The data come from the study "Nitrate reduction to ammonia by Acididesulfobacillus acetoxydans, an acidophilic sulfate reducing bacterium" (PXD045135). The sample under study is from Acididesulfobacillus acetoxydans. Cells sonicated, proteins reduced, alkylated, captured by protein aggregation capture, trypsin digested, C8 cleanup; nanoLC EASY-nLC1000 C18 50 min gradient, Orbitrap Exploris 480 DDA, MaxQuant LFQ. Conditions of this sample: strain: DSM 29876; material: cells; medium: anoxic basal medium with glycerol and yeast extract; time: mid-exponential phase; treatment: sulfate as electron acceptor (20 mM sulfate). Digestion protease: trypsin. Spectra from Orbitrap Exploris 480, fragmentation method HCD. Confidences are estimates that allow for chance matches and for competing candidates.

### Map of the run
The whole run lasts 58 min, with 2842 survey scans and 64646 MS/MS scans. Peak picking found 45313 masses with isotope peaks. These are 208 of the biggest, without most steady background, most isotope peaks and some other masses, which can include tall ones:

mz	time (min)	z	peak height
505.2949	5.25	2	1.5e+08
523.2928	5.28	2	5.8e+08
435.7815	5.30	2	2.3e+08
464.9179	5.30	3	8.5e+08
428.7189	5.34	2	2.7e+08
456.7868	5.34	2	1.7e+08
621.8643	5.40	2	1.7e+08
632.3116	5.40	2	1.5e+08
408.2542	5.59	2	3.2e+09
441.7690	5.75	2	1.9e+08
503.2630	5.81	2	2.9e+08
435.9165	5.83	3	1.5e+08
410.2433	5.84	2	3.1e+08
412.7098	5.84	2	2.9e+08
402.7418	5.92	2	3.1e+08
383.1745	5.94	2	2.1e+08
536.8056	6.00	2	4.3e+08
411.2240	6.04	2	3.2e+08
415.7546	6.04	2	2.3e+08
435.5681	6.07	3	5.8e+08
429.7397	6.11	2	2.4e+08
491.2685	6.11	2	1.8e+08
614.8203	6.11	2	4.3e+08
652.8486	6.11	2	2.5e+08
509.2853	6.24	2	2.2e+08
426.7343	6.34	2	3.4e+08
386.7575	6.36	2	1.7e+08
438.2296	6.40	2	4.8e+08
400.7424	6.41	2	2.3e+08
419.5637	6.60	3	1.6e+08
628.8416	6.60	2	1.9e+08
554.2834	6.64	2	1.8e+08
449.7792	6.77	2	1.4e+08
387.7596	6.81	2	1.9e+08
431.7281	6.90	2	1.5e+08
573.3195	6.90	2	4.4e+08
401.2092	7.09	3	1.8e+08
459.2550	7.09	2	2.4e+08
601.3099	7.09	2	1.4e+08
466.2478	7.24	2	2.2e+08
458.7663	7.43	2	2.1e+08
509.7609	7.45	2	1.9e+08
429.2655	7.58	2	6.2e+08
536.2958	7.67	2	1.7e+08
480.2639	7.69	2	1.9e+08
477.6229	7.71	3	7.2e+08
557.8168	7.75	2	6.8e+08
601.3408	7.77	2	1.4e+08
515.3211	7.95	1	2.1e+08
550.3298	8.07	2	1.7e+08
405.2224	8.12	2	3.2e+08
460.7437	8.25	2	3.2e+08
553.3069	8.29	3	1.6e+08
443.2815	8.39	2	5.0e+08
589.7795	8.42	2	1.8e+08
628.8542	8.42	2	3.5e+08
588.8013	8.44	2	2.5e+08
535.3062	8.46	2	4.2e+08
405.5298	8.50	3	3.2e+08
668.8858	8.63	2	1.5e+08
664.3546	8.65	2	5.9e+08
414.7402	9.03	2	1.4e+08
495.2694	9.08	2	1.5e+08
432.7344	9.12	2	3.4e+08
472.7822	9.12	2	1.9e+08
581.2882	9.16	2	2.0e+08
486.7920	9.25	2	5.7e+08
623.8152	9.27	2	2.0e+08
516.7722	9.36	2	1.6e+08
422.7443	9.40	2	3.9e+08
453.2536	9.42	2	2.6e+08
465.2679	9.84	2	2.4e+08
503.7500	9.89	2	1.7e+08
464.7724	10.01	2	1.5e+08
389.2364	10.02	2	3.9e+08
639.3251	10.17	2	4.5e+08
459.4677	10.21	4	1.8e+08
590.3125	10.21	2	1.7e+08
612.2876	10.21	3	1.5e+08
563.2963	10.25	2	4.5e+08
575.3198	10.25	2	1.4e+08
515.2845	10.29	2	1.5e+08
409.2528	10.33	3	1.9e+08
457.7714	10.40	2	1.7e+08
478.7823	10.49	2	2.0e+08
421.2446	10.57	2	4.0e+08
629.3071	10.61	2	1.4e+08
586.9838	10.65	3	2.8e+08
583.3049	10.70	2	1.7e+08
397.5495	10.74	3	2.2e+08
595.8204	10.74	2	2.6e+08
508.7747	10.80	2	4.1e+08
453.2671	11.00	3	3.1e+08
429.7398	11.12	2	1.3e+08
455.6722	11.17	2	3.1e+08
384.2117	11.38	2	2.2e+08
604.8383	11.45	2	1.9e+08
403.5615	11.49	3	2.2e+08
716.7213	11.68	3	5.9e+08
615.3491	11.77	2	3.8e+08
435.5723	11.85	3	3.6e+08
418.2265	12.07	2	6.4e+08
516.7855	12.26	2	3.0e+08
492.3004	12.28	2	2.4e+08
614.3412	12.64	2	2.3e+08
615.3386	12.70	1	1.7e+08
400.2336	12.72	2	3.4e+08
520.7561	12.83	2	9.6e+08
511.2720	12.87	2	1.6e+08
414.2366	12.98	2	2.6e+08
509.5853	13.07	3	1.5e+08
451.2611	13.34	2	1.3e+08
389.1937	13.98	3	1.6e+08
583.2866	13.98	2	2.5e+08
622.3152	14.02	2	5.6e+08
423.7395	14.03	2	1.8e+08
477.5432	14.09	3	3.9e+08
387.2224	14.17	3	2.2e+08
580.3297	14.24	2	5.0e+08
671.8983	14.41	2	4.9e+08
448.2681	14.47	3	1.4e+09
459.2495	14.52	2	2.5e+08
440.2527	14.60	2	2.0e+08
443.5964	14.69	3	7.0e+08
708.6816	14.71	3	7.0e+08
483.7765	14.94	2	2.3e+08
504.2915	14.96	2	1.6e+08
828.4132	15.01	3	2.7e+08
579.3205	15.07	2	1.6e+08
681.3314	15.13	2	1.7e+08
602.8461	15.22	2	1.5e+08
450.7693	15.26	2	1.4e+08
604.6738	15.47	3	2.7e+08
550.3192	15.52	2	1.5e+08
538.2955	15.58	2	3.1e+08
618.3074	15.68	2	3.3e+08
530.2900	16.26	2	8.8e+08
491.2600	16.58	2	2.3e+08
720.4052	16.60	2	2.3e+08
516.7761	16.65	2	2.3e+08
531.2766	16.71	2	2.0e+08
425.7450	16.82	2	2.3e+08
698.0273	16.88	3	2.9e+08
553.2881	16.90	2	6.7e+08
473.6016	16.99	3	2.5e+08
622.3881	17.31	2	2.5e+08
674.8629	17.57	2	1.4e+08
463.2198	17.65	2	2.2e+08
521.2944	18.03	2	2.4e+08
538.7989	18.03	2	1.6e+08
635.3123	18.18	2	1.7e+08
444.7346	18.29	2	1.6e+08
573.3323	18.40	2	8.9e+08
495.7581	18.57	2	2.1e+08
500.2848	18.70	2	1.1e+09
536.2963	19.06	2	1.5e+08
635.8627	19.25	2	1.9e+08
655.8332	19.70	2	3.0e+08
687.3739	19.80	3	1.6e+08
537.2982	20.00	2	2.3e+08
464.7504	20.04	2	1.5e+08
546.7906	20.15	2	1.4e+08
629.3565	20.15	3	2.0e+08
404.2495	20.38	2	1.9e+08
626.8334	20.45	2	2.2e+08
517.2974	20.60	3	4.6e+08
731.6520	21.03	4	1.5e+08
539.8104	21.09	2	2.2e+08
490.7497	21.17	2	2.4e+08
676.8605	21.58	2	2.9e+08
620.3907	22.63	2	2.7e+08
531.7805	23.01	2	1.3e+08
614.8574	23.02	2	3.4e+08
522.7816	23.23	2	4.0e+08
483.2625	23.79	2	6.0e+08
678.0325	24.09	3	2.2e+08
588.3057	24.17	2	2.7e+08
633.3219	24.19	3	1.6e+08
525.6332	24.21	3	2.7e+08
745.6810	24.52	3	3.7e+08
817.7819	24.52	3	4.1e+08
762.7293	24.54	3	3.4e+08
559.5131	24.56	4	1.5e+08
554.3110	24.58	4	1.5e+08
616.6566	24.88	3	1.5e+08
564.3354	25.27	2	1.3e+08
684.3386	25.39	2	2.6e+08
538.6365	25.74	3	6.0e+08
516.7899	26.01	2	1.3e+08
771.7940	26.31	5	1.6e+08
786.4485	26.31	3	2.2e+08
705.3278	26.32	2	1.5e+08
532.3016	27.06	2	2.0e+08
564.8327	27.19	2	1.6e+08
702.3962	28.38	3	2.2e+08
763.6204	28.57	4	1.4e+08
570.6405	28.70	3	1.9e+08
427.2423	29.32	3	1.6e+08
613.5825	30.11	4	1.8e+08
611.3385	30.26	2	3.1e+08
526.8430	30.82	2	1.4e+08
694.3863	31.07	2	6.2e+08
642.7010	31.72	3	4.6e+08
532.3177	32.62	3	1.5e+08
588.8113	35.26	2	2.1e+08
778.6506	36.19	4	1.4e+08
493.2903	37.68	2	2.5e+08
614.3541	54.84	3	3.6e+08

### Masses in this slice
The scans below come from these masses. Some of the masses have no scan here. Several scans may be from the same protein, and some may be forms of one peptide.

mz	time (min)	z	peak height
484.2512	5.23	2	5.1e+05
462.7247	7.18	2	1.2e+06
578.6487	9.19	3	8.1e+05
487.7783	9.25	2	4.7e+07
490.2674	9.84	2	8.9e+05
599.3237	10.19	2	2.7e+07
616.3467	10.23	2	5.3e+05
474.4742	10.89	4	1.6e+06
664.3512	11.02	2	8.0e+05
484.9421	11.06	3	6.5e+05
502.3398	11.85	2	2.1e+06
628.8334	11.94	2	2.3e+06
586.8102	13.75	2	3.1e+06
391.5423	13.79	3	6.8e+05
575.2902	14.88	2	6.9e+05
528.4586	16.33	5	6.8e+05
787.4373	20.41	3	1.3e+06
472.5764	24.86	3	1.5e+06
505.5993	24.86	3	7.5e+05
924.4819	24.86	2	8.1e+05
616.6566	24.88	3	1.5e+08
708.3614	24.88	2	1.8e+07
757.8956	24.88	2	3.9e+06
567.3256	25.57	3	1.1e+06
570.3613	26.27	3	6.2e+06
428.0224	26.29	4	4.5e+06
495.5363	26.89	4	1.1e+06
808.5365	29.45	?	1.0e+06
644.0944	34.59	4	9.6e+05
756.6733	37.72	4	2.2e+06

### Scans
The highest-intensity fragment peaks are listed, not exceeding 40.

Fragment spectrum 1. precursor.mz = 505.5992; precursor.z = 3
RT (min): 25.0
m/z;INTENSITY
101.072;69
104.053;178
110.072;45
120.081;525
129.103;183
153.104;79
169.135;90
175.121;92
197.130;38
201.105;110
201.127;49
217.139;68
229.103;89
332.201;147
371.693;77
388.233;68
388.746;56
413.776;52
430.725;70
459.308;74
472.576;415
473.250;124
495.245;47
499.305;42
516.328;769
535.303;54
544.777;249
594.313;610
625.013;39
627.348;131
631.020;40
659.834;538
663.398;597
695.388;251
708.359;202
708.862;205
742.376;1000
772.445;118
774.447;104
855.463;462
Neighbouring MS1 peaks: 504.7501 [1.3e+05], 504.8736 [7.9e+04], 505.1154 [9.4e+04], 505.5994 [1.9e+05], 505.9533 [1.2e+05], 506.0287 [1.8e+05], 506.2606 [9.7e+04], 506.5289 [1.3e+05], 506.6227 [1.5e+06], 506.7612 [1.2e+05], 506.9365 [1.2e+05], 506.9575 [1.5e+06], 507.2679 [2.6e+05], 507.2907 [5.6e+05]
Leading candidate: VPMVVEQTNRGER
Confidence: confident
Fragment annotation:
m/z 594.313: y10^2
m/z 659.834: y11^2
m/z 472.576: y12^3
m/z 544.777: y9^2
m/z 708.862: y12^2 13C
m/z 708.359: y12^2
m/z 104.053: Imm-M
m/z 175.121: y1
m/z 169.135: a2
m/z 430.725: y7^2
m/z 101.072: Imm-Q
m/z 495.245: y8^2
m/z 197.130: b2

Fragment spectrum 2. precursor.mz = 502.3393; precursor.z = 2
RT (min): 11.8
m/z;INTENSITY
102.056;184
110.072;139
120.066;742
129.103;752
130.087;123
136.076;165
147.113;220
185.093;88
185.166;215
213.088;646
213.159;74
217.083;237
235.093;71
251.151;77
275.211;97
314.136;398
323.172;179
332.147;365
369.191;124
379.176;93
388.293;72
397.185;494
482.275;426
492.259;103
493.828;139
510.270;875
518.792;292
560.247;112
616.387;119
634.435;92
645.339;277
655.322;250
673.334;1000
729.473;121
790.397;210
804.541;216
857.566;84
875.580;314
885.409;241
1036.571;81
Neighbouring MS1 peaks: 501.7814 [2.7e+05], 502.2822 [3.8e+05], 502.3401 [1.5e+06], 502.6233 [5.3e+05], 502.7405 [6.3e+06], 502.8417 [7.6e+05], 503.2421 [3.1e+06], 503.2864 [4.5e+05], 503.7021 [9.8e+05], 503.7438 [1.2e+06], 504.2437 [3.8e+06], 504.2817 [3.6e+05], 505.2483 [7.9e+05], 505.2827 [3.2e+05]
Leading candidate: KAGIFVLKK
Confidence: confident
Fragment annotation:
m/z 129.103: y1-H2O
m/z 875.580: y8
m/z 147.113: y1
m/z 804.541: y7
m/z 493.828: precursor-NH3^2
m/z 130.087: y1-NH3
m/z 729.473: b7
m/z 616.387: b6
m/z 275.211: y2
m/z 634.435: y5
m/z 857.566: b8
m/z 388.293: y3

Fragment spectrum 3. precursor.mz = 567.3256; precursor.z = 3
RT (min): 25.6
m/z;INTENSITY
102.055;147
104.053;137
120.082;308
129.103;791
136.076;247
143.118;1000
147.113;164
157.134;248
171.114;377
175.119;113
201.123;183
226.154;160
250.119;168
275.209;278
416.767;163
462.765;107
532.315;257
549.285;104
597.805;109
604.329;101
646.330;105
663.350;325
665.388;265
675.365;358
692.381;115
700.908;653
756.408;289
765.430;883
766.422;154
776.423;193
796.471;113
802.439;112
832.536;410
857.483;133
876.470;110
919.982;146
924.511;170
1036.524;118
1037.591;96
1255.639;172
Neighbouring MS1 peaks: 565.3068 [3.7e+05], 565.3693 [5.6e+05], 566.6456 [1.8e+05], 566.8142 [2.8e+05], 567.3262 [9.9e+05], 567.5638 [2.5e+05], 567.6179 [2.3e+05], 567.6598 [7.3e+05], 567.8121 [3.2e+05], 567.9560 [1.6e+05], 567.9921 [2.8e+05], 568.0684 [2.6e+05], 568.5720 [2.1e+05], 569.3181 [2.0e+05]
Leading candidate: GLEAGRLVQLMAADKK
Confidence: confident
Fragment annotation:
m/z 143.118: a2
m/z 765.430: y14^2
m/z 129.103: y1-H2O
m/z 700.908: y13^2
m/z 171.114: b2
m/z 663.350: y6
m/z 275.209: y2
m/z 665.388: y12^2
m/z 532.315: y5
m/z 147.113: y1
m/z 102.055: Imm-E
m/z 104.053: Imm-M
m/z 796.471: b8
m/z 462.765: b9^2
m/z 646.330: y6-NH3

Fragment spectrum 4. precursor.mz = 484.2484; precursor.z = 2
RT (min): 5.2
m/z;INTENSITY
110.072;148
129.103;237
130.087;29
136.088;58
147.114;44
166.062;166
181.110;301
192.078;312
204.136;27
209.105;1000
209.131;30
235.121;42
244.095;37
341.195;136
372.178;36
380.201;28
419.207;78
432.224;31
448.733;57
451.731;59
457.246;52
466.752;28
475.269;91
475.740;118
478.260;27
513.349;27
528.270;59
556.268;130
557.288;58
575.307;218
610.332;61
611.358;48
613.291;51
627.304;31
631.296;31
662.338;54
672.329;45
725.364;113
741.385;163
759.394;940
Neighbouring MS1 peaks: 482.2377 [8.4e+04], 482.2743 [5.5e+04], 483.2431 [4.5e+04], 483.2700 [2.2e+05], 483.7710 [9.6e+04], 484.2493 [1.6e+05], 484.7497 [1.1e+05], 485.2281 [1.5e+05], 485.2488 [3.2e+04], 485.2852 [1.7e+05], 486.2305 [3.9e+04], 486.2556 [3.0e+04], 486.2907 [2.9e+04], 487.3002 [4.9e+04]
Leading candidate: AHPSPHHGK
Confidence: confident
Fragment annotation:
m/z 209.105: b2
m/z 759.394: y7
m/z 181.110: a2
m/z 129.103: y1-H2O
m/z 575.307: y5
m/z 741.385: y7-H2O
m/z 110.072: Imm-H
m/z 341.195: y3
m/z 556.268: int. PSPHH
m/z 475.740: precursor-NH3^2
m/z 419.207: int. HPSP
m/z 448.733: y8^2
m/z 662.338: y6
m/z 613.291: int. PSPHHG
m/z 147.114: y1
m/z 235.121: int. HP
m/z 372.178: int. PHH
m/z 627.304: b6
m/z 130.087: y1-NH3
m/z 380.201: y7^2
m/z 204.136: y2
m/z 478.260: y4

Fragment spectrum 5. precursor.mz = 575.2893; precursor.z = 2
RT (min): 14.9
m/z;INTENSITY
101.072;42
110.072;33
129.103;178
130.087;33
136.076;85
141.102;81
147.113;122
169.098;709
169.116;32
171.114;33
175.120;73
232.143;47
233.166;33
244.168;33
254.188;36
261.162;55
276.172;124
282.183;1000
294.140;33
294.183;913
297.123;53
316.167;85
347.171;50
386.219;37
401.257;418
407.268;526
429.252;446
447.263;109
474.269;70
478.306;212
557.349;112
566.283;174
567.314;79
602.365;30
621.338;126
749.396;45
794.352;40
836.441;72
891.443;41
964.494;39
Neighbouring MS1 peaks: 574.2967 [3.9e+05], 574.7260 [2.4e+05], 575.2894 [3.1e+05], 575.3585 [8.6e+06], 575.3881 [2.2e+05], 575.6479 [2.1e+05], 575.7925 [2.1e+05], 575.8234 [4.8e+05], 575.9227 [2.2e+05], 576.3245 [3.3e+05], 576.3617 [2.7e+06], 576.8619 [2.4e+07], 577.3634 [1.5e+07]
Leading candidate: QGQSQFALDR
Confidence: probable
Fragment annotation:
m/z 566.283: precursor-H2O^2
m/z 621.338: y5
m/z 175.120: y1
m/z 836.441: y7
m/z 474.269: y4
m/z 297.123: b3-NH3
m/z 749.396: y6
m/z 101.072: a1
m/z 964.494: y8

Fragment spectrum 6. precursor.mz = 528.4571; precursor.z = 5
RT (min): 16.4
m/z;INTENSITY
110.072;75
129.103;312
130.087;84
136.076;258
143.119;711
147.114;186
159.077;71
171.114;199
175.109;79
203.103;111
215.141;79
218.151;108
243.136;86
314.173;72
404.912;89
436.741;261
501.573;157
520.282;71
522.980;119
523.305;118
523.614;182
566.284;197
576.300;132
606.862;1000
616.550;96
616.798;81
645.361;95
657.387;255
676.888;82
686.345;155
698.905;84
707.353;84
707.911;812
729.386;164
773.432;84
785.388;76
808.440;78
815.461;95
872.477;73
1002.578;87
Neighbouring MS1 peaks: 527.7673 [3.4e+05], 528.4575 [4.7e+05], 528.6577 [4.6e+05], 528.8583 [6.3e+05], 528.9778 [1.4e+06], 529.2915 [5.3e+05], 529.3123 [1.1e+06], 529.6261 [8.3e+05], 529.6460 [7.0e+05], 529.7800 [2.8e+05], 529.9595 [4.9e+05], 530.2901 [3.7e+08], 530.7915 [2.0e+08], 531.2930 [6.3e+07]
Leading candidate: TGQSIEKITADTDRDHYMTAGEAK
Confidence: possible
Fragment annotation:
m/z 129.103: y1-H2O
m/z 136.076: Imm-Y
m/z 147.114: y1
m/z 576.300: y6
m/z 218.151: y2
m/z 130.087: y1-NH3
m/z 110.072: Imm-H
m/z 159.077: b2

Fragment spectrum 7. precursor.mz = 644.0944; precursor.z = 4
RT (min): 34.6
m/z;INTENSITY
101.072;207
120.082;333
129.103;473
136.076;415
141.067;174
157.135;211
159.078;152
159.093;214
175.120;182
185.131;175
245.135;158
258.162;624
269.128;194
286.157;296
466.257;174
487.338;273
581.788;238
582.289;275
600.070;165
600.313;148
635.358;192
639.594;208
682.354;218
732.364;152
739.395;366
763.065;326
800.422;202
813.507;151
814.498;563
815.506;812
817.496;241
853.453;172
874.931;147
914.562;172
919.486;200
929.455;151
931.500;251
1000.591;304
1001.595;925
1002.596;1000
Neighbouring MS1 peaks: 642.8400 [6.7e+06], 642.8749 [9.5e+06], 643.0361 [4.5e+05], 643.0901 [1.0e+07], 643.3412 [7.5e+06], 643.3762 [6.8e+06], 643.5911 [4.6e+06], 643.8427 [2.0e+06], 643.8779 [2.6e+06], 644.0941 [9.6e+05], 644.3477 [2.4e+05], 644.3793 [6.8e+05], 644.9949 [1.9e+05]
Leading candidate: none found

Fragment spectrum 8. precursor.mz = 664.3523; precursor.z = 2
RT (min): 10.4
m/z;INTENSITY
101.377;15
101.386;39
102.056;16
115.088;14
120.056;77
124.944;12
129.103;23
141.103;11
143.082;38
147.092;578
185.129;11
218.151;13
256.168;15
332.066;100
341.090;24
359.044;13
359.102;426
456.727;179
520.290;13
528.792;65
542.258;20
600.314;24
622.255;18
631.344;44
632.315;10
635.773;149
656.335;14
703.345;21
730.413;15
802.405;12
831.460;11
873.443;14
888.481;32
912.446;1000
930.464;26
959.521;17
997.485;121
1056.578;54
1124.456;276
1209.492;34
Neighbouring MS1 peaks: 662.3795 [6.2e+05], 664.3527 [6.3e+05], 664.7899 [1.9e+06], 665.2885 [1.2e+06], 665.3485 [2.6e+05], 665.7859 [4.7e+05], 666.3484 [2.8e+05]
Leading candidate: AAEPAGTVGAGVEAK
Confidence: probable
Fragment annotation:
m/z 528.792: y12^2
m/z 1056.578: y12
m/z 631.344: y7
m/z 143.082: b2
m/z 888.481: y10
m/z 129.103: y1-H2O
m/z 959.521: y11
m/z 102.056: Imm-E
m/z 730.413: y8
m/z 115.088: a2
m/z 218.151: y2
m/z 831.460: y9
Another precursor seems to contribute: LAAAQAVANNKEQ (2+), giving b2 185.129, b3 256.168, y6 703.345, y7 802.405, y8 873.443

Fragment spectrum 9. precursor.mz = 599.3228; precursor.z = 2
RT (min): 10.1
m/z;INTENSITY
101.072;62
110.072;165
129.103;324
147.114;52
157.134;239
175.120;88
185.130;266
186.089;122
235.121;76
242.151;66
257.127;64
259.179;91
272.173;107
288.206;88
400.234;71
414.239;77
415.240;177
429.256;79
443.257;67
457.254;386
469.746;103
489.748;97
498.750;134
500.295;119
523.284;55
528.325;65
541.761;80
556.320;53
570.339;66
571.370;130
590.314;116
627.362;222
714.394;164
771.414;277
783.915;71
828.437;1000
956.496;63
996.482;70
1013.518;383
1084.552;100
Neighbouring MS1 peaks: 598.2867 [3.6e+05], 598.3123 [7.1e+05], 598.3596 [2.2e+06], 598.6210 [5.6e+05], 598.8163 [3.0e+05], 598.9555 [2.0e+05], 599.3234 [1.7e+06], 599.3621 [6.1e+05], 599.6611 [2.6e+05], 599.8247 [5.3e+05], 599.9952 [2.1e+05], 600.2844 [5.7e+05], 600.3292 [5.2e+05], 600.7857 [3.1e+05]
Leading candidate: LAGQGGSGLGGAPR
Confidence: confident
Fragment annotation:
m/z 828.437: y10
m/z 457.254: y5
m/z 1013.518: y12
m/z 771.414: y9
m/z 185.130: b2
m/z 157.134: a2
m/z 627.362: y7
m/z 714.394: y8
m/z 498.750: y12-NH3^2
m/z 186.089: int. GQ
m/z 590.314: precursor-H2O^2
m/z 272.173: y2
m/z 469.746: y11-H2O^2
m/z 1084.552: y13
m/z 175.120: y1
m/z 400.234: y4
m/z 242.151: b3
m/z 570.339: y6
m/z 257.127: int. AGQ
m/z 956.496: y11
m/z 101.072: Imm-Q

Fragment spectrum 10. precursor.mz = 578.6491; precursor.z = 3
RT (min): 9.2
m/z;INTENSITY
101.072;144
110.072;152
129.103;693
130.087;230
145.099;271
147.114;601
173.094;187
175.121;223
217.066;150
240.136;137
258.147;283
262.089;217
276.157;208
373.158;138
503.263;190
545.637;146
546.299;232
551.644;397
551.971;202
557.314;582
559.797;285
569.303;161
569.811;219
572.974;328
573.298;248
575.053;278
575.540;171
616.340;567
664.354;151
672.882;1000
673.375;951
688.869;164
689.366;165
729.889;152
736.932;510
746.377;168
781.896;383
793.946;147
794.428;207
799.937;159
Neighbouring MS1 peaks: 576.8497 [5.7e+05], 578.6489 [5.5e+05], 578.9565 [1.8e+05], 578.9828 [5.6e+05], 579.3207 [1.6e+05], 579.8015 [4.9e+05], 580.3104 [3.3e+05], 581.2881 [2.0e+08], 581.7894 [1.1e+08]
Leading candidate: M[+15.9949]NKILAERTGQSIEK
Confidence: confident
Fragment annotation:
m/z 672.882: y12^2
m/z 129.103: y1-H2O
m/z 147.114: y1
m/z 557.314: precursor-CH4SO^3
m/z 616.340: b5
m/z 736.932: y13^2
m/z 572.974: precursor-NH3^3
m/z 559.797: y10^2
m/z 258.147: y2-H2O
m/z 130.087: y1-NH3
m/z 262.089: b2
m/z 276.157: y2
m/z 794.428: b14^2
m/z 503.263: b4
m/z 729.889: b13^2
m/z 664.354: b12-H2O^2
m/z 793.946: y14^2
m/z 101.072: Imm-Q
m/z 373.158: b3-NH3

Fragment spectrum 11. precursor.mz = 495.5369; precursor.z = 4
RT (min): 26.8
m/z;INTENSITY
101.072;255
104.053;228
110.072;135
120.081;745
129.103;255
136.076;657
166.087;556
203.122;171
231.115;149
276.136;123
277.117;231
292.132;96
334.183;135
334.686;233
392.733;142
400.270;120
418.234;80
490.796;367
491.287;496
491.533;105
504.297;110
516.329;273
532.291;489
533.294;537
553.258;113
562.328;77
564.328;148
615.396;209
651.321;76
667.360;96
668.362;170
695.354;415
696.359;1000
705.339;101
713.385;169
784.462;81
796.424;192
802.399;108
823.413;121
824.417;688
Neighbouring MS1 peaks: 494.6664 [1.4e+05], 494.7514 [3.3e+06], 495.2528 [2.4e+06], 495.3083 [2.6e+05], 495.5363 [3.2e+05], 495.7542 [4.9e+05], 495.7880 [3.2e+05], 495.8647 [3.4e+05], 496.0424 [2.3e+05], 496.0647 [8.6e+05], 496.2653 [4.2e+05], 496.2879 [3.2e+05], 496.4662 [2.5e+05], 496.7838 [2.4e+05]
Leading candidate: QFKPITHFPVPVAWRR
Confidence: probable
Fragment annotation:
m/z 120.081: Imm-F
m/z 490.796: y8^2
m/z 101.072: a1
m/z 564.328: y9^2
m/z 392.733: y6^2
m/z 110.072: Imm-H
m/z 276.136: b2
m/z 784.462: y6

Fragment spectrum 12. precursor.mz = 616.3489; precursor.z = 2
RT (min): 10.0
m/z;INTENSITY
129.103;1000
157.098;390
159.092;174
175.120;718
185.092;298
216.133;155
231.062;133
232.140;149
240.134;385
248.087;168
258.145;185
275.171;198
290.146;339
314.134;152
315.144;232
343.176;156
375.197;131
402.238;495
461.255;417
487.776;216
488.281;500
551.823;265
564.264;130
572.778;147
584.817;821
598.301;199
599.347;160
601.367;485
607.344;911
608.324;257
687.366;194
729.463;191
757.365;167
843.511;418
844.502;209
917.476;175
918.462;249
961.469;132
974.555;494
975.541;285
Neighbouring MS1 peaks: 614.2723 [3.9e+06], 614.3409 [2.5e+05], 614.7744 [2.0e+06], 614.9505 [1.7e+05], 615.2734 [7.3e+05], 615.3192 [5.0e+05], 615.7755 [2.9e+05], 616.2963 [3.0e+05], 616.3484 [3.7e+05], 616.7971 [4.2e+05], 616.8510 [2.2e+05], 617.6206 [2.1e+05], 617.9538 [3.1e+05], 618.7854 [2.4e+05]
Leading candidate: EKMNKILAER
Confidence: confident
Fragment annotation:
m/z 607.344: precursor-H2O^2
m/z 175.120: y1
m/z 488.281: y4
m/z 974.555: y8
m/z 601.367: y5
m/z 843.511: y7
m/z 240.134: b2-H2O
m/z 551.823: y9^2
m/z 487.776: y8^2
m/z 729.463: y6
m/z 258.145: b2
m/z 375.197: y3

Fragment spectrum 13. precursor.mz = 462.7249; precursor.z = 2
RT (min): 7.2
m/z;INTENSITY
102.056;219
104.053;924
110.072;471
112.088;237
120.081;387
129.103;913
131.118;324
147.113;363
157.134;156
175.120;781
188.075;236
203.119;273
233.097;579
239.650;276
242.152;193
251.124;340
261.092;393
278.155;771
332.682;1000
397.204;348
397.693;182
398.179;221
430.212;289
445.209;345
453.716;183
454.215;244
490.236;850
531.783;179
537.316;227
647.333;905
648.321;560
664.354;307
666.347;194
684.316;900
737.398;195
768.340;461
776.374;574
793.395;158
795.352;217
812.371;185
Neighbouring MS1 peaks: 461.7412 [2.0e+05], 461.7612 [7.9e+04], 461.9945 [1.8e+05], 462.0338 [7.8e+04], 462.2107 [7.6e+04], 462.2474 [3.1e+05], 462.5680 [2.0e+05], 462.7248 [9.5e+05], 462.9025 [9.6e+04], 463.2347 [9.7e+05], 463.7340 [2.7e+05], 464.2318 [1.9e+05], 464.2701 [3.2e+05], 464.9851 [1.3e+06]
Leading candidate: MEGEFRR
Confidence: unlikely
Fragment annotation:
m/z 332.682: y5^2
m/z 104.053: Imm-M
m/z 647.333: y5-NH3
m/z 175.120: y1
m/z 233.097: a2
m/z 776.374: y6-NH3
m/z 261.092: b2
m/z 120.081: Imm-F
m/z 397.204: y6^2
m/z 664.354: y5
m/z 454.215: precursor-NH3^2
m/z 112.088: Imm-R-NH3
m/z 102.056: Imm-E
m/z 453.716: precursor-H2O^2
m/z 793.395: y6

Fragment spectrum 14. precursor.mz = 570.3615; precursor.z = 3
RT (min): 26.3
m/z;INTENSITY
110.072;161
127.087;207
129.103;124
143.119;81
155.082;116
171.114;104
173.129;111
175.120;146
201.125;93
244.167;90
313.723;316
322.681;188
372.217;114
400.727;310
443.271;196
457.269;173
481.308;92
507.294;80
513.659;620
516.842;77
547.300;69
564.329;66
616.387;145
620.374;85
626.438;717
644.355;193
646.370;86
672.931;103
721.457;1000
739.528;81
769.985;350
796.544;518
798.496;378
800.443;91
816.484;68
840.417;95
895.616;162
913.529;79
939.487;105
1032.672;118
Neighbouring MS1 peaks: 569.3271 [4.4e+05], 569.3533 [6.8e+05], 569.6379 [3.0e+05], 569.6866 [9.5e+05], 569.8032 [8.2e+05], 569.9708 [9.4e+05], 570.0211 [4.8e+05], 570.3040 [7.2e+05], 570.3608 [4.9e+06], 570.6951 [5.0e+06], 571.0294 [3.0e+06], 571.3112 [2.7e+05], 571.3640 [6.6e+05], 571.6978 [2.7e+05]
Leading candidate: LGPPLAQHVGIPLLKR
Confidence: confident
Fragment annotation:
m/z 721.457: y13^2
m/z 626.438: y5
m/z 513.659: y14^3
m/z 796.544: y7
m/z 798.496: y15^2
m/z 769.985: y14^2
m/z 313.723: y5^2
m/z 127.087: int. GP-CO
m/z 644.355: int. PPLAQH
m/z 457.269: b9^2
m/z 895.616: y8
m/z 110.072: Imm-H
m/z 175.120: y1
m/z 616.387: y11^2
m/z 1032.672: y9
m/z 155.082: int. GP
m/z 171.114: b2
m/z 672.931: y12^2
m/z 481.308: y13^3
m/z 646.370: int. PLAQHV
m/z 739.528: y6
m/z 143.119: a2
m/z 507.294: int. PPLAQ
m/z 913.529: b9
m/z 516.842: y9^2
m/z 547.300: int. PLAQH

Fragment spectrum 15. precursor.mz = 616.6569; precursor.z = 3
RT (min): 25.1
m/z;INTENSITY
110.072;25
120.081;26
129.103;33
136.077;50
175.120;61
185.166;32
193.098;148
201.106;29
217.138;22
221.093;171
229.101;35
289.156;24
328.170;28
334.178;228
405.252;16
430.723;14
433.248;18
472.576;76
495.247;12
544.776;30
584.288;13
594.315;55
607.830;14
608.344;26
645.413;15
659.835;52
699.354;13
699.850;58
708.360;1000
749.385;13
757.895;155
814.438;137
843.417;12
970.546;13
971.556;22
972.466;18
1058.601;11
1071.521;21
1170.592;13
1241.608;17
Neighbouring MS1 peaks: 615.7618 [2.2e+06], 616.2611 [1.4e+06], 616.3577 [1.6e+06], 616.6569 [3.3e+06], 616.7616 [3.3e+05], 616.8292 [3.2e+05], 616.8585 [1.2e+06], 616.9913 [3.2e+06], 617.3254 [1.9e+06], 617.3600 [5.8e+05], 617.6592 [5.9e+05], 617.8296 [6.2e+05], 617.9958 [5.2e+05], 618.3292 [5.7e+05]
Compared with scan 1, this peptide measures about 333.17 Da heavier. The two peak together, so the shorter may have broken off the longer in the ion source. Shared peaks include that scan's y1, y7^2, y8^2, y9^2, y10^2, y11^2 and y12^2.
Leading candidate: GYLVPMVVEQTNRGER
Confidence: confident
Fragment annotation:
m/z 708.360: y12^2
m/z 334.178: b3
m/z 221.093: b2
m/z 757.895: y13^2
m/z 193.098: a2
m/z 814.438: y14^2
m/z 175.120: y1
m/z 699.850: y12-NH3^2
m/z 594.315: y10^2
m/z 659.835: y11^2
m/z 136.077: Imm-Y
m/z 229.101: int. PM
m/z 544.776: y9^2
m/z 201.106: int. PM-CO
m/z 328.170: int. VPM
m/z 1071.521: y9-NH3
m/z 433.248: b4
m/z 405.252: a4
m/z 430.723: y7^2
m/z 699.354: y12-H2O^2
m/z 1170.592: y10-NH3
m/z 749.385: y13-NH3^2
m/z 843.417: y7-NH3
m/z 495.247: y8^2

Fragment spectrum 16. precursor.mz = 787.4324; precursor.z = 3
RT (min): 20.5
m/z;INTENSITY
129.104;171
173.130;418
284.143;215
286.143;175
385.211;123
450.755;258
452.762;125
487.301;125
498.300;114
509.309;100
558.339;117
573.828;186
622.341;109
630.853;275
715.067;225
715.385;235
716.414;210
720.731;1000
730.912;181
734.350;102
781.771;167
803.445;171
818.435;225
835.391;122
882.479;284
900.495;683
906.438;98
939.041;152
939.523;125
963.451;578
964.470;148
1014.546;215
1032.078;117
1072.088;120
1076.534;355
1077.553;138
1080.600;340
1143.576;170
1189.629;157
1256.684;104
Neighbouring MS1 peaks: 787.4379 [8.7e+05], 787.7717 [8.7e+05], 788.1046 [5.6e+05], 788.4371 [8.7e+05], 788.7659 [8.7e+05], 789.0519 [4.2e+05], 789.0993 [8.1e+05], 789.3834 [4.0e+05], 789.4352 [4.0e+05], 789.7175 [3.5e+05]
Leading candidate: SLPWIKHNKIENPSGTAGVVGR
Confidence: probable
Fragment annotation:
m/z 720.731: y20^3
m/z 900.495: y10
m/z 173.130: a2
m/z 1080.600: y20^2
m/z 882.479: y17^2
m/z 450.755: y10^2
m/z 818.435: y16^2
m/z 1014.546: y11
m/z 284.143: int. PW
m/z 716.414: y8
m/z 730.912: b12^2
m/z 803.445: y9
m/z 1143.576: y12
m/z 781.771: precursor-NH3^3
m/z 939.041: y18^2
m/z 487.301: y5
m/z 1072.088: y20-NH3^2
m/z 558.339: y6
m/z 1032.078: y19^2
m/z 1256.684: y13

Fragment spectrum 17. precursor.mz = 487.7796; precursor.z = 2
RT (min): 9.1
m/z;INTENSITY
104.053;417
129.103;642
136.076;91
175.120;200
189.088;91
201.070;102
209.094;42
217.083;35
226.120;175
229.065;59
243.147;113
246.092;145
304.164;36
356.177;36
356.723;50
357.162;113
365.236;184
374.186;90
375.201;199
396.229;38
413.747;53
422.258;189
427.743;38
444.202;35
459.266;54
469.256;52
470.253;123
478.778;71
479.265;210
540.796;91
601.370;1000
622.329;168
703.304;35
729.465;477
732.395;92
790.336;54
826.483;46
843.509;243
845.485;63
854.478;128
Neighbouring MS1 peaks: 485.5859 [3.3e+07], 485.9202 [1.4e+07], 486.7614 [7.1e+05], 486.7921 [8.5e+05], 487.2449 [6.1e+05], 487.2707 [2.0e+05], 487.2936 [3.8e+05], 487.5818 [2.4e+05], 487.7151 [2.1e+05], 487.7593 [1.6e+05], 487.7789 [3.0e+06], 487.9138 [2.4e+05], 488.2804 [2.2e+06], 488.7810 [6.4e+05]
Against scan 12, the neutral mass is about 257.14 Da lighter. The peaks in common include that scan's y1, y3, y5, y6 and y7.
Leading candidate: MNKILAER
Confidence: confident
Fragment annotation:
m/z 601.370: y5
m/z 729.465: y6
m/z 104.053: Imm-M
m/z 843.509: y7
m/z 479.265: precursor-NH3^2
m/z 175.120: y1
m/z 375.201: y3
m/z 422.258: y7^2
m/z 365.236: y6^2
m/z 246.092: b2
m/z 357.162: b3-NH3
m/z 243.147: int. NK
m/z 374.186: b3
m/z 478.778: precursor-H2O^2
m/z 229.065: b2-NH3
m/z 413.747: y7-NH3^2
m/z 356.723: y6-NH3^2
m/z 826.483: y7-NH3
m/z 304.164: y2
m/z 356.177: b3-H2O

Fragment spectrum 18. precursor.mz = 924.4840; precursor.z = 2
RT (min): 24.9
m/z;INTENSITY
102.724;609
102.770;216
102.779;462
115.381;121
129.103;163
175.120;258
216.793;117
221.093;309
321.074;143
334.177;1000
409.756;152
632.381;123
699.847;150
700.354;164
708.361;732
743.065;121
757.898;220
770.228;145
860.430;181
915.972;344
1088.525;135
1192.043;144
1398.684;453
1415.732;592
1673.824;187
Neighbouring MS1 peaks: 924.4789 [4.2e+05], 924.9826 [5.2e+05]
Same neutral mass as scan 15, in a different charge state and at about the same time. The peaks in common include that scan's b2, b3, y1, y12^2 and y13^2.
Leading candidate: GYLVPMVVEQTNRGER
Confidence: probable
Fragment annotation:
m/z 334.177: b3
m/z 708.361: y12^2
m/z 1415.732: y12
m/z 1398.684: y12-NH3
m/z 915.972: precursor-NH3^2
m/z 221.093: b2
m/z 175.120: y1
m/z 757.898: y13^2
m/z 1673.824: b15
m/z 860.430: y7
m/z 700.354: y12-NH3^2 13C
m/z 699.847: y12-NH3^2
m/z 1088.525: y9

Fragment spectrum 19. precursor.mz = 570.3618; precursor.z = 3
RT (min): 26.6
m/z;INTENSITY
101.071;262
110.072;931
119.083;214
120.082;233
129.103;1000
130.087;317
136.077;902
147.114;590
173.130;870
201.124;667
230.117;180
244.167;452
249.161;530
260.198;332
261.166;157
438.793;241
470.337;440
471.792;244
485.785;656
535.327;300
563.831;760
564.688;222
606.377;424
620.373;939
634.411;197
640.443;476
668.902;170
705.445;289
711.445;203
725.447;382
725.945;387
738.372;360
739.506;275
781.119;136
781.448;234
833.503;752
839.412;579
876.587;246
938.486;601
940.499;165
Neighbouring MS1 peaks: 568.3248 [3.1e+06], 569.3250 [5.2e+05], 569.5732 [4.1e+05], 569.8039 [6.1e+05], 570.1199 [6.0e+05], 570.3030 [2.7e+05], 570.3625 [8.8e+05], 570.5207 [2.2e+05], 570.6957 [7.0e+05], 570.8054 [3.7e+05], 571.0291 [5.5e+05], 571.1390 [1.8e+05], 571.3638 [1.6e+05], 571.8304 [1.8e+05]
Leading candidate: RLGPPLAQHVGIPLLK
Confidence: confident
Fragment annotation:
m/z 129.103: y1-H2O
m/z 620.373: b12^2
m/z 110.072: Imm-H
m/z 563.831: b11^2
m/z 833.503: b8
m/z 485.785: b9^2
m/z 147.114: y1
m/z 640.443: y6
m/z 470.337: y4
m/z 725.945: b14^2 13C
m/z 725.447: b14^2
m/z 260.198: y2
m/z 130.087: y1-NH3
m/z 535.327: b10^2
m/z 705.445: b7
m/z 739.506: y7
m/z 101.071: Imm-Q
m/z 876.587: y8
m/z 438.793: y8^2
m/z 564.688: precursor-NH3^3
m/z 634.411: b6
m/z 668.902: b13^2
m/z 261.166: b5^2

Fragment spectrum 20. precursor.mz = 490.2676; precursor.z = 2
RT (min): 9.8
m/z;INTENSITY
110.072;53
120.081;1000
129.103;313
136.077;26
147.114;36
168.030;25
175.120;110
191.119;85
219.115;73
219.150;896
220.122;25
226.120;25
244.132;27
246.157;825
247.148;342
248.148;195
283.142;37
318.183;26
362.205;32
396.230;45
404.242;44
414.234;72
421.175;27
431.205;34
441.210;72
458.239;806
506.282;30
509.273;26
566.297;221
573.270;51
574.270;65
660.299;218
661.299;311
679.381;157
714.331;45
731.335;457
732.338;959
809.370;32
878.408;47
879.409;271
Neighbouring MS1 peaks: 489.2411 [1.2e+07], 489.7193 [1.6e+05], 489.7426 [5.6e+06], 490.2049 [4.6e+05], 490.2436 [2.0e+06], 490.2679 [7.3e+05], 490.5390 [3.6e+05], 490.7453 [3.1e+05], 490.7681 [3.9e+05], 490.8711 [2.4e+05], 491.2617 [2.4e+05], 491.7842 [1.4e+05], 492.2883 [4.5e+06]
Leading candidate: GDKLGFGSAK
Confidence: confident
Fragment annotation:
m/z 120.081: Imm-F
m/z 129.103: y1-H2O
m/z 566.297: y6
m/z 679.381: y7
m/z 414.234: b4
m/z 396.230: b4-H2O
m/z 404.242: y8^2
m/z 283.142: b3-H2O
m/z 147.114: y1
m/z 362.205: y4
m/z 509.273: y5
Another precursor seems to contribute: VFASDPDAR (2+), giving y1 175.120, y2 246.157, b3 318.183, y4 458.239, y6 660.299, y7 731.335, y8 878.408

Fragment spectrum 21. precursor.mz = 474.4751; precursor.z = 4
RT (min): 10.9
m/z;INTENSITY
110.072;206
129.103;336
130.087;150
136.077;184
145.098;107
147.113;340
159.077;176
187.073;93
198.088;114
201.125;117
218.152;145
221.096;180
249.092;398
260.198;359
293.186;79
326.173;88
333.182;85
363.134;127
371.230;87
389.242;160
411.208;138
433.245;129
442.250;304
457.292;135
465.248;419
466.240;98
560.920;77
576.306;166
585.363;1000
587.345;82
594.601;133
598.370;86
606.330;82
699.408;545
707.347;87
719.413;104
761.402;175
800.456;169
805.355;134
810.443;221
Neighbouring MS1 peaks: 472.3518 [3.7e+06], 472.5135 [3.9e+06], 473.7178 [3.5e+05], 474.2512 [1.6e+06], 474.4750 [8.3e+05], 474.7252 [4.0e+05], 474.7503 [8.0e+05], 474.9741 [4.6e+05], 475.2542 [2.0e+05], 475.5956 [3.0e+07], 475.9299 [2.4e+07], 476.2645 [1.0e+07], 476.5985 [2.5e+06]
Leading candidate: ITADTDRDHYMTAGEAK
Confidence: probable
Fragment annotation:
m/z 147.113: y1
m/z 129.103: y1-H2O
m/z 110.072: Imm-H
m/z 136.077: Imm-Y
m/z 576.306: y6
m/z 130.087: y1-NH3
m/z 218.152: y2
m/z 805.355: y14^2
m/z 594.601: y16^3
m/z 201.125: y2-NH3
m/z 707.347: y7
m/z 560.920: y15^3
Another precursor seems to contribute: M[+15.9949]TNPVELK (2+), giving b2 249.092, y2 260.198, b3 363.134, y3 389.242, y5 585.363, y6 699.408, y7 800.456

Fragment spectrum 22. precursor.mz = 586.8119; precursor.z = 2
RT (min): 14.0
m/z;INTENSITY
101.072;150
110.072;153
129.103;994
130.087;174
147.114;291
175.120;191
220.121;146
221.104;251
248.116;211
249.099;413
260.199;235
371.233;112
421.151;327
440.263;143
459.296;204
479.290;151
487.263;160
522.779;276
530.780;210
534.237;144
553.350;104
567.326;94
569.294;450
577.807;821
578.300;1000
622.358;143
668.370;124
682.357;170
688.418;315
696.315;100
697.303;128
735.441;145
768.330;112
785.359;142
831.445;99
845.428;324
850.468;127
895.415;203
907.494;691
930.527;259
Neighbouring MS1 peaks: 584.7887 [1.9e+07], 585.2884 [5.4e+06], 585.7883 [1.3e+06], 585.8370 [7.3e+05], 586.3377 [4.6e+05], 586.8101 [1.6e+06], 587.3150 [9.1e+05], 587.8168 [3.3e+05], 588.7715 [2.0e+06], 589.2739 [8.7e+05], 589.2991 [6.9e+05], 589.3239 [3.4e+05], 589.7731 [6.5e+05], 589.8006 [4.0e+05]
Leading candidate: QHGDLYAQLK
Confidence: confident
Fragment annotation:
m/z 578.300: precursor-NH3^2
m/z 129.103: y1-H2O
m/z 577.807: precursor-H2O^2
m/z 907.494: y8
m/z 249.099: b2-NH3
m/z 421.151: b4-NH3
m/z 147.114: y1
m/z 522.779: y9^2
m/z 260.199: y2
m/z 248.116: b2-H2O
m/z 459.296: y4
m/z 895.415: b8-H2O
m/z 130.087: y1-NH3
m/z 110.072: Imm-H
m/z 101.072: a1
m/z 735.441: y6
m/z 534.237: b5-NH3
m/z 622.358: y5
m/z 785.359: b7
m/z 697.303: b6-NH3
m/z 850.468: y7
m/z 371.233: y3-NH3
m/z 768.330: b7-NH3
m/z 696.315: b6-H2O

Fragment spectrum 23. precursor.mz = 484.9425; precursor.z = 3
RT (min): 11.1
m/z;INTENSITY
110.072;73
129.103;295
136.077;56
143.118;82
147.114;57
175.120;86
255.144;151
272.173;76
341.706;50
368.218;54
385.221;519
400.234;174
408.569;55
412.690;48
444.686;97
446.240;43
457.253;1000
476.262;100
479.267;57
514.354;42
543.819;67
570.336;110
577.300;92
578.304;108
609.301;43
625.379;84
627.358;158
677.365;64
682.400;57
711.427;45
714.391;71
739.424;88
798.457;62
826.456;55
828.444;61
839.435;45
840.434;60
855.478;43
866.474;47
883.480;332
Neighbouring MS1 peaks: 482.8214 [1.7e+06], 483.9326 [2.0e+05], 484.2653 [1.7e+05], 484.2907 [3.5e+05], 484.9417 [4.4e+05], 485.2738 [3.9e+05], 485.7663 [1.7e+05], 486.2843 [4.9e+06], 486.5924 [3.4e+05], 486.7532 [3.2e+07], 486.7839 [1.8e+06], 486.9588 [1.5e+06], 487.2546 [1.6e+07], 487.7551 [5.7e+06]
Relative to scan 9, this peptide measures about 255.17 Da heavier. Recurring here: scan 9's y1, y2, y4, y5, y6, y7, y8 and y10.
Leading candidate: VRLAGQGGSGLGGAPR
Confidence: confident
Fragment annotation:
m/z 457.253: y5
m/z 883.480: b10
m/z 400.234: y4
m/z 627.358: y7
m/z 255.144: y2-NH3
m/z 570.336: y6
m/z 739.424: b8
m/z 175.120: y1
m/z 625.379: b6
m/z 272.173: y2
m/z 714.391: y8
m/z 677.365: y15^2
m/z 798.457: a9
m/z 828.444: y10
m/z 479.267: precursor-NH3^3
m/z 682.400: b7
m/z 826.456: b9
m/z 341.706: b7^2
m/z 711.427: a8
m/z 855.478: a10

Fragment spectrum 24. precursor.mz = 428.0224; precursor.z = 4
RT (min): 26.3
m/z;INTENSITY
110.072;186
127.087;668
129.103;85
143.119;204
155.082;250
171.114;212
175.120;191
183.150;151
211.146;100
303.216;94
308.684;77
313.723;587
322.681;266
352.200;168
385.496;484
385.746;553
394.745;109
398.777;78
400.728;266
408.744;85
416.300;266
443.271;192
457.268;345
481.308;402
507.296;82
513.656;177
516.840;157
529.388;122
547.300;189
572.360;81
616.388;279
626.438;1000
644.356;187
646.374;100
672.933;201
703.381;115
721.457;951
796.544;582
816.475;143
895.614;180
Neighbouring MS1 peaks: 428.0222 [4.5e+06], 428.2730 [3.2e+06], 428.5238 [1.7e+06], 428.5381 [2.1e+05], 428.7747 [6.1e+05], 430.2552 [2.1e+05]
The same neutral mass as scan 14, in a different charge state and at about the same time. Recurring here: scan 14's y7, y8, y9^2, y11^2, y12^2, y13^2, y13^3 and y14^3.
Leading candidate: LGPPLAQHVGIPLLKR
Confidence: confident
Fragment annotation:
m/z 626.438: y5
m/z 721.457: y13^2
m/z 127.087: int. GP-CO
m/z 313.723: y5^2
m/z 796.544: y7
m/z 385.746: y14^4 13C
m/z 385.496: y14^4
m/z 481.308: y13^3
m/z 457.268: b9^2
m/z 616.388: y11^2
m/z 416.300: y3
m/z 155.082: int. GP
m/z 171.114: b2
m/z 143.119: a2
m/z 672.933: y12^2
m/z 175.120: y1
m/z 547.300: int. PLAQH
m/z 644.356: int. PPLAQH
m/z 110.072: Imm-H
m/z 895.614: y8
m/z 513.656: y14^3
m/z 516.840: y9^2
m/z 183.150: int. PL-CO
m/z 529.388: y4
m/z 646.374: int. PLAQHV
m/z 211.146: int. PL
m/z 303.216: y2
m/z 507.296: int. PPLAQ
m/z 572.360: y10-NH3^2
m/z 398.777: y7^2

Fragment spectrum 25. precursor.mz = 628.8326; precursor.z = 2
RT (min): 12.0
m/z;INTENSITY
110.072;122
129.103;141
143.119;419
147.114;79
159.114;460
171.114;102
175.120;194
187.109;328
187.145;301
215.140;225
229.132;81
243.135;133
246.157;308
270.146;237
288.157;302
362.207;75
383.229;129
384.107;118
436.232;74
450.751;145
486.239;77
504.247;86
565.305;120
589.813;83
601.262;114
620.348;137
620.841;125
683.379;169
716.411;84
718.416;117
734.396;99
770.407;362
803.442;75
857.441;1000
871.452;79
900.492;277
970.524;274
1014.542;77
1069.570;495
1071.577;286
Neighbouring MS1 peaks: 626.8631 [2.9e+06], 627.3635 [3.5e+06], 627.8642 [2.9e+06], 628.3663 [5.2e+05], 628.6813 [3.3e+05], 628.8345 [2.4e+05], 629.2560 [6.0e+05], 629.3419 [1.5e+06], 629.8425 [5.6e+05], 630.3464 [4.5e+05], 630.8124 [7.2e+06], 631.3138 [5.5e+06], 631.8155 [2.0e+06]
Compared with scan 16, this peptide measures about 1103.62 Da lighter. The peaks in common include scan 16's y8, y9, y10, y10^2 and y11.
Leading candidate: IENPSGTAGVVGR
Confidence: probable
Fragment annotation:
m/z 900.492: y10
m/z 215.140: a2
m/z 175.120: y1
m/z 450.751: y10^2
m/z 243.135: b2
m/z 716.411: y8
m/z 1014.542: y11
m/z 803.442: y9

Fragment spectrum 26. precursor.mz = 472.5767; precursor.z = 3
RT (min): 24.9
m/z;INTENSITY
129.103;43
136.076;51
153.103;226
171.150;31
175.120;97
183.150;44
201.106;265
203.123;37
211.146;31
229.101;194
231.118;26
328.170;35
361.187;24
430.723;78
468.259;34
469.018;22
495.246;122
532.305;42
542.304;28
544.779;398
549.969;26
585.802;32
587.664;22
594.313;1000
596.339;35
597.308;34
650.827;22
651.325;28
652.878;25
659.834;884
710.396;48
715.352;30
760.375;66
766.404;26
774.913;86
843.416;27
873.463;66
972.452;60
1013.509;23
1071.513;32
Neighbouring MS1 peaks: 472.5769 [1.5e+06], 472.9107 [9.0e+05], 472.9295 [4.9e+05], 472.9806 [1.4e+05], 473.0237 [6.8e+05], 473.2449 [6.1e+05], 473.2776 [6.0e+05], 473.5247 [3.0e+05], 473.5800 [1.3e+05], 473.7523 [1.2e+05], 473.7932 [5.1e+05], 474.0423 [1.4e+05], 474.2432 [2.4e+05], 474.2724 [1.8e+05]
Against scan 1, this peptide measures about 99.07 Da lighter. The two peak together, so the shorter may have broken off the longer in the ion source. Recurring here: that scan's y1, y7^2, y8^2, y9^2, y10^2 and y11^2.
Leading candidate: PMVVEQTNRGER
Confidence: confident
Fragment annotation:
m/z 594.313: y10^2
m/z 659.834: y11^2
m/z 544.779: y9^2
m/z 201.106: a2
m/z 229.101: b2
m/z 495.246: y8^2
m/z 175.120: y1
m/z 430.723: y7^2
m/z 972.452: y8-NH3
m/z 203.123: int. MV-CO
m/z 328.170: b3
m/z 585.802: y10-NH3^2
m/z 715.352: y6-NH3
m/z 651.325: y11-NH3^2
m/z 843.416: y7-NH3
m/z 231.118: int. MV
m/z 361.187: y3
m/z 650.827: y11-H2O^2

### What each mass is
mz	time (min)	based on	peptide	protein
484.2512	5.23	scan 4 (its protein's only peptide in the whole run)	AHPSPHHGK	Uncharacterized protein (A0A8S0X0Z5) (rests on one peptide)
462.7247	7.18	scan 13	MEGEFRR (only a guess)	DNA-directed DNA polymerase (A0A8S0Y1R6), if the peptide is right
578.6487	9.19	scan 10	M[+15.9949]NKILAERTGQSIEK	clpP
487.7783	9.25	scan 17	MNKILAER	clpP
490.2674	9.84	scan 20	GDKLGFGSAK	Hdr-like menaquinol oxidoreductase cytochrome b-like subunit (A0A8S0VVR9)
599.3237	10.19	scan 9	LAGQGGSGLGGAPR	Curved DNA-binding protein (A0A8S0WZ70)
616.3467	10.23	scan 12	EKMNKILAER	clpP
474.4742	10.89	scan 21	ITADTDRDHYMTAGEAK	clpP
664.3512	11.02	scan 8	AAEPAGTVGAGVEAK	DNA-directed DNA polymerase (A0A8S0Y1R6)
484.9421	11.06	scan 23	VRLAGQGGSGLGGAPR	Curved DNA-binding protein (A0A8S0WZ70)
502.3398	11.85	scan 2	KAGIFVLKK	Uncharacterized protein (A0A8S0X586)
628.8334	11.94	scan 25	IENPSGTAGVVGR	Hdr-like menaquinol oxidoreductase cytochrome b-like subunit (A0A8S0VVR9)
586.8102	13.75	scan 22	QHGDLYAQLK	Curved DNA-binding protein (A0A8S0WZ70)
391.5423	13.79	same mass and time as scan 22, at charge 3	QHGDLYAQLK	Curved DNA-binding protein (A0A8S0WZ70)
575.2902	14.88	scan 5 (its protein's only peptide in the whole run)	QGQSQFALDR	Heptaprenyl diphosphate synthase component 2 (A0A8S0Y1Q2) (rests on one peptide)
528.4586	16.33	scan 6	TGQSIEKITADTDRDHYMTAGEAK (uncertain)	clpP, if the peptide is right
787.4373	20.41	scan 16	SLPWIKHNKIENPSGTAGVVGR	Hdr-like menaquinol oxidoreductase cytochrome b-like subunit (A0A8S0VVR9)
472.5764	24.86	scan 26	PMVVEQTNRGER	clpP
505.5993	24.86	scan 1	VPMVVEQTNRGER	clpP
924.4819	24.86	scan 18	GYLVPMVVEQTNRGER	clpP
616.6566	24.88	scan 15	GYLVPMVVEQTNRGER	clpP
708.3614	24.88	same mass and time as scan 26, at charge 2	PMVVEQTNRGER	clpP
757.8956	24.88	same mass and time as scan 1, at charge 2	VPMVVEQTNRGER	clpP
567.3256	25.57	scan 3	GLEAGRLVQLMAADKK	aroB
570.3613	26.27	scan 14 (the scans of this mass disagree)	LGPPLAQHVGIPLLKR	Uncharacterized protein (A0A8S0X586)
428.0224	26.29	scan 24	LGPPLAQHVGIPLLKR	Uncharacterized protein (A0A8S0X586)
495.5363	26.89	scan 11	QFKPITHFPVPVAWRR	glgA
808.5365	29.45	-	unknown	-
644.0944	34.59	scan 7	unknown	-
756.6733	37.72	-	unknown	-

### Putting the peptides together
- Scans 1, 10, 12, 15, 17, 18, 21 and 26: 7 peptides of ATP-dependent Clp protease proteolytic subunit (clpP, A0A8S0WKV6). These scans cover residues 2-17 and 152-185 of its 206 residues. Scan 6 may belong here too.
- Scans 2, 14, 19 and 24: 3 peptides of Uncharacterized protein (DEACI_2097, A0A8S0X586). These scans cover residues 193-209 and 217-225 of its 228 residues.
- Scans 9, 22 and 23: 3 peptides of Curved DNA-binding protein (DEACI_2490, A0A8S0WZ70). These scans cover residues 204-219 and 296-305 of its 327 residues.
- Scans 16, 20 and 25: 3 peptides of Hdr-like menaquinol oxidoreductase cytochrome b-like subunit (DEACI_0672, A0A8S0VVR9). These scans cover residues 71-92 and 113-122 of its 329 residues.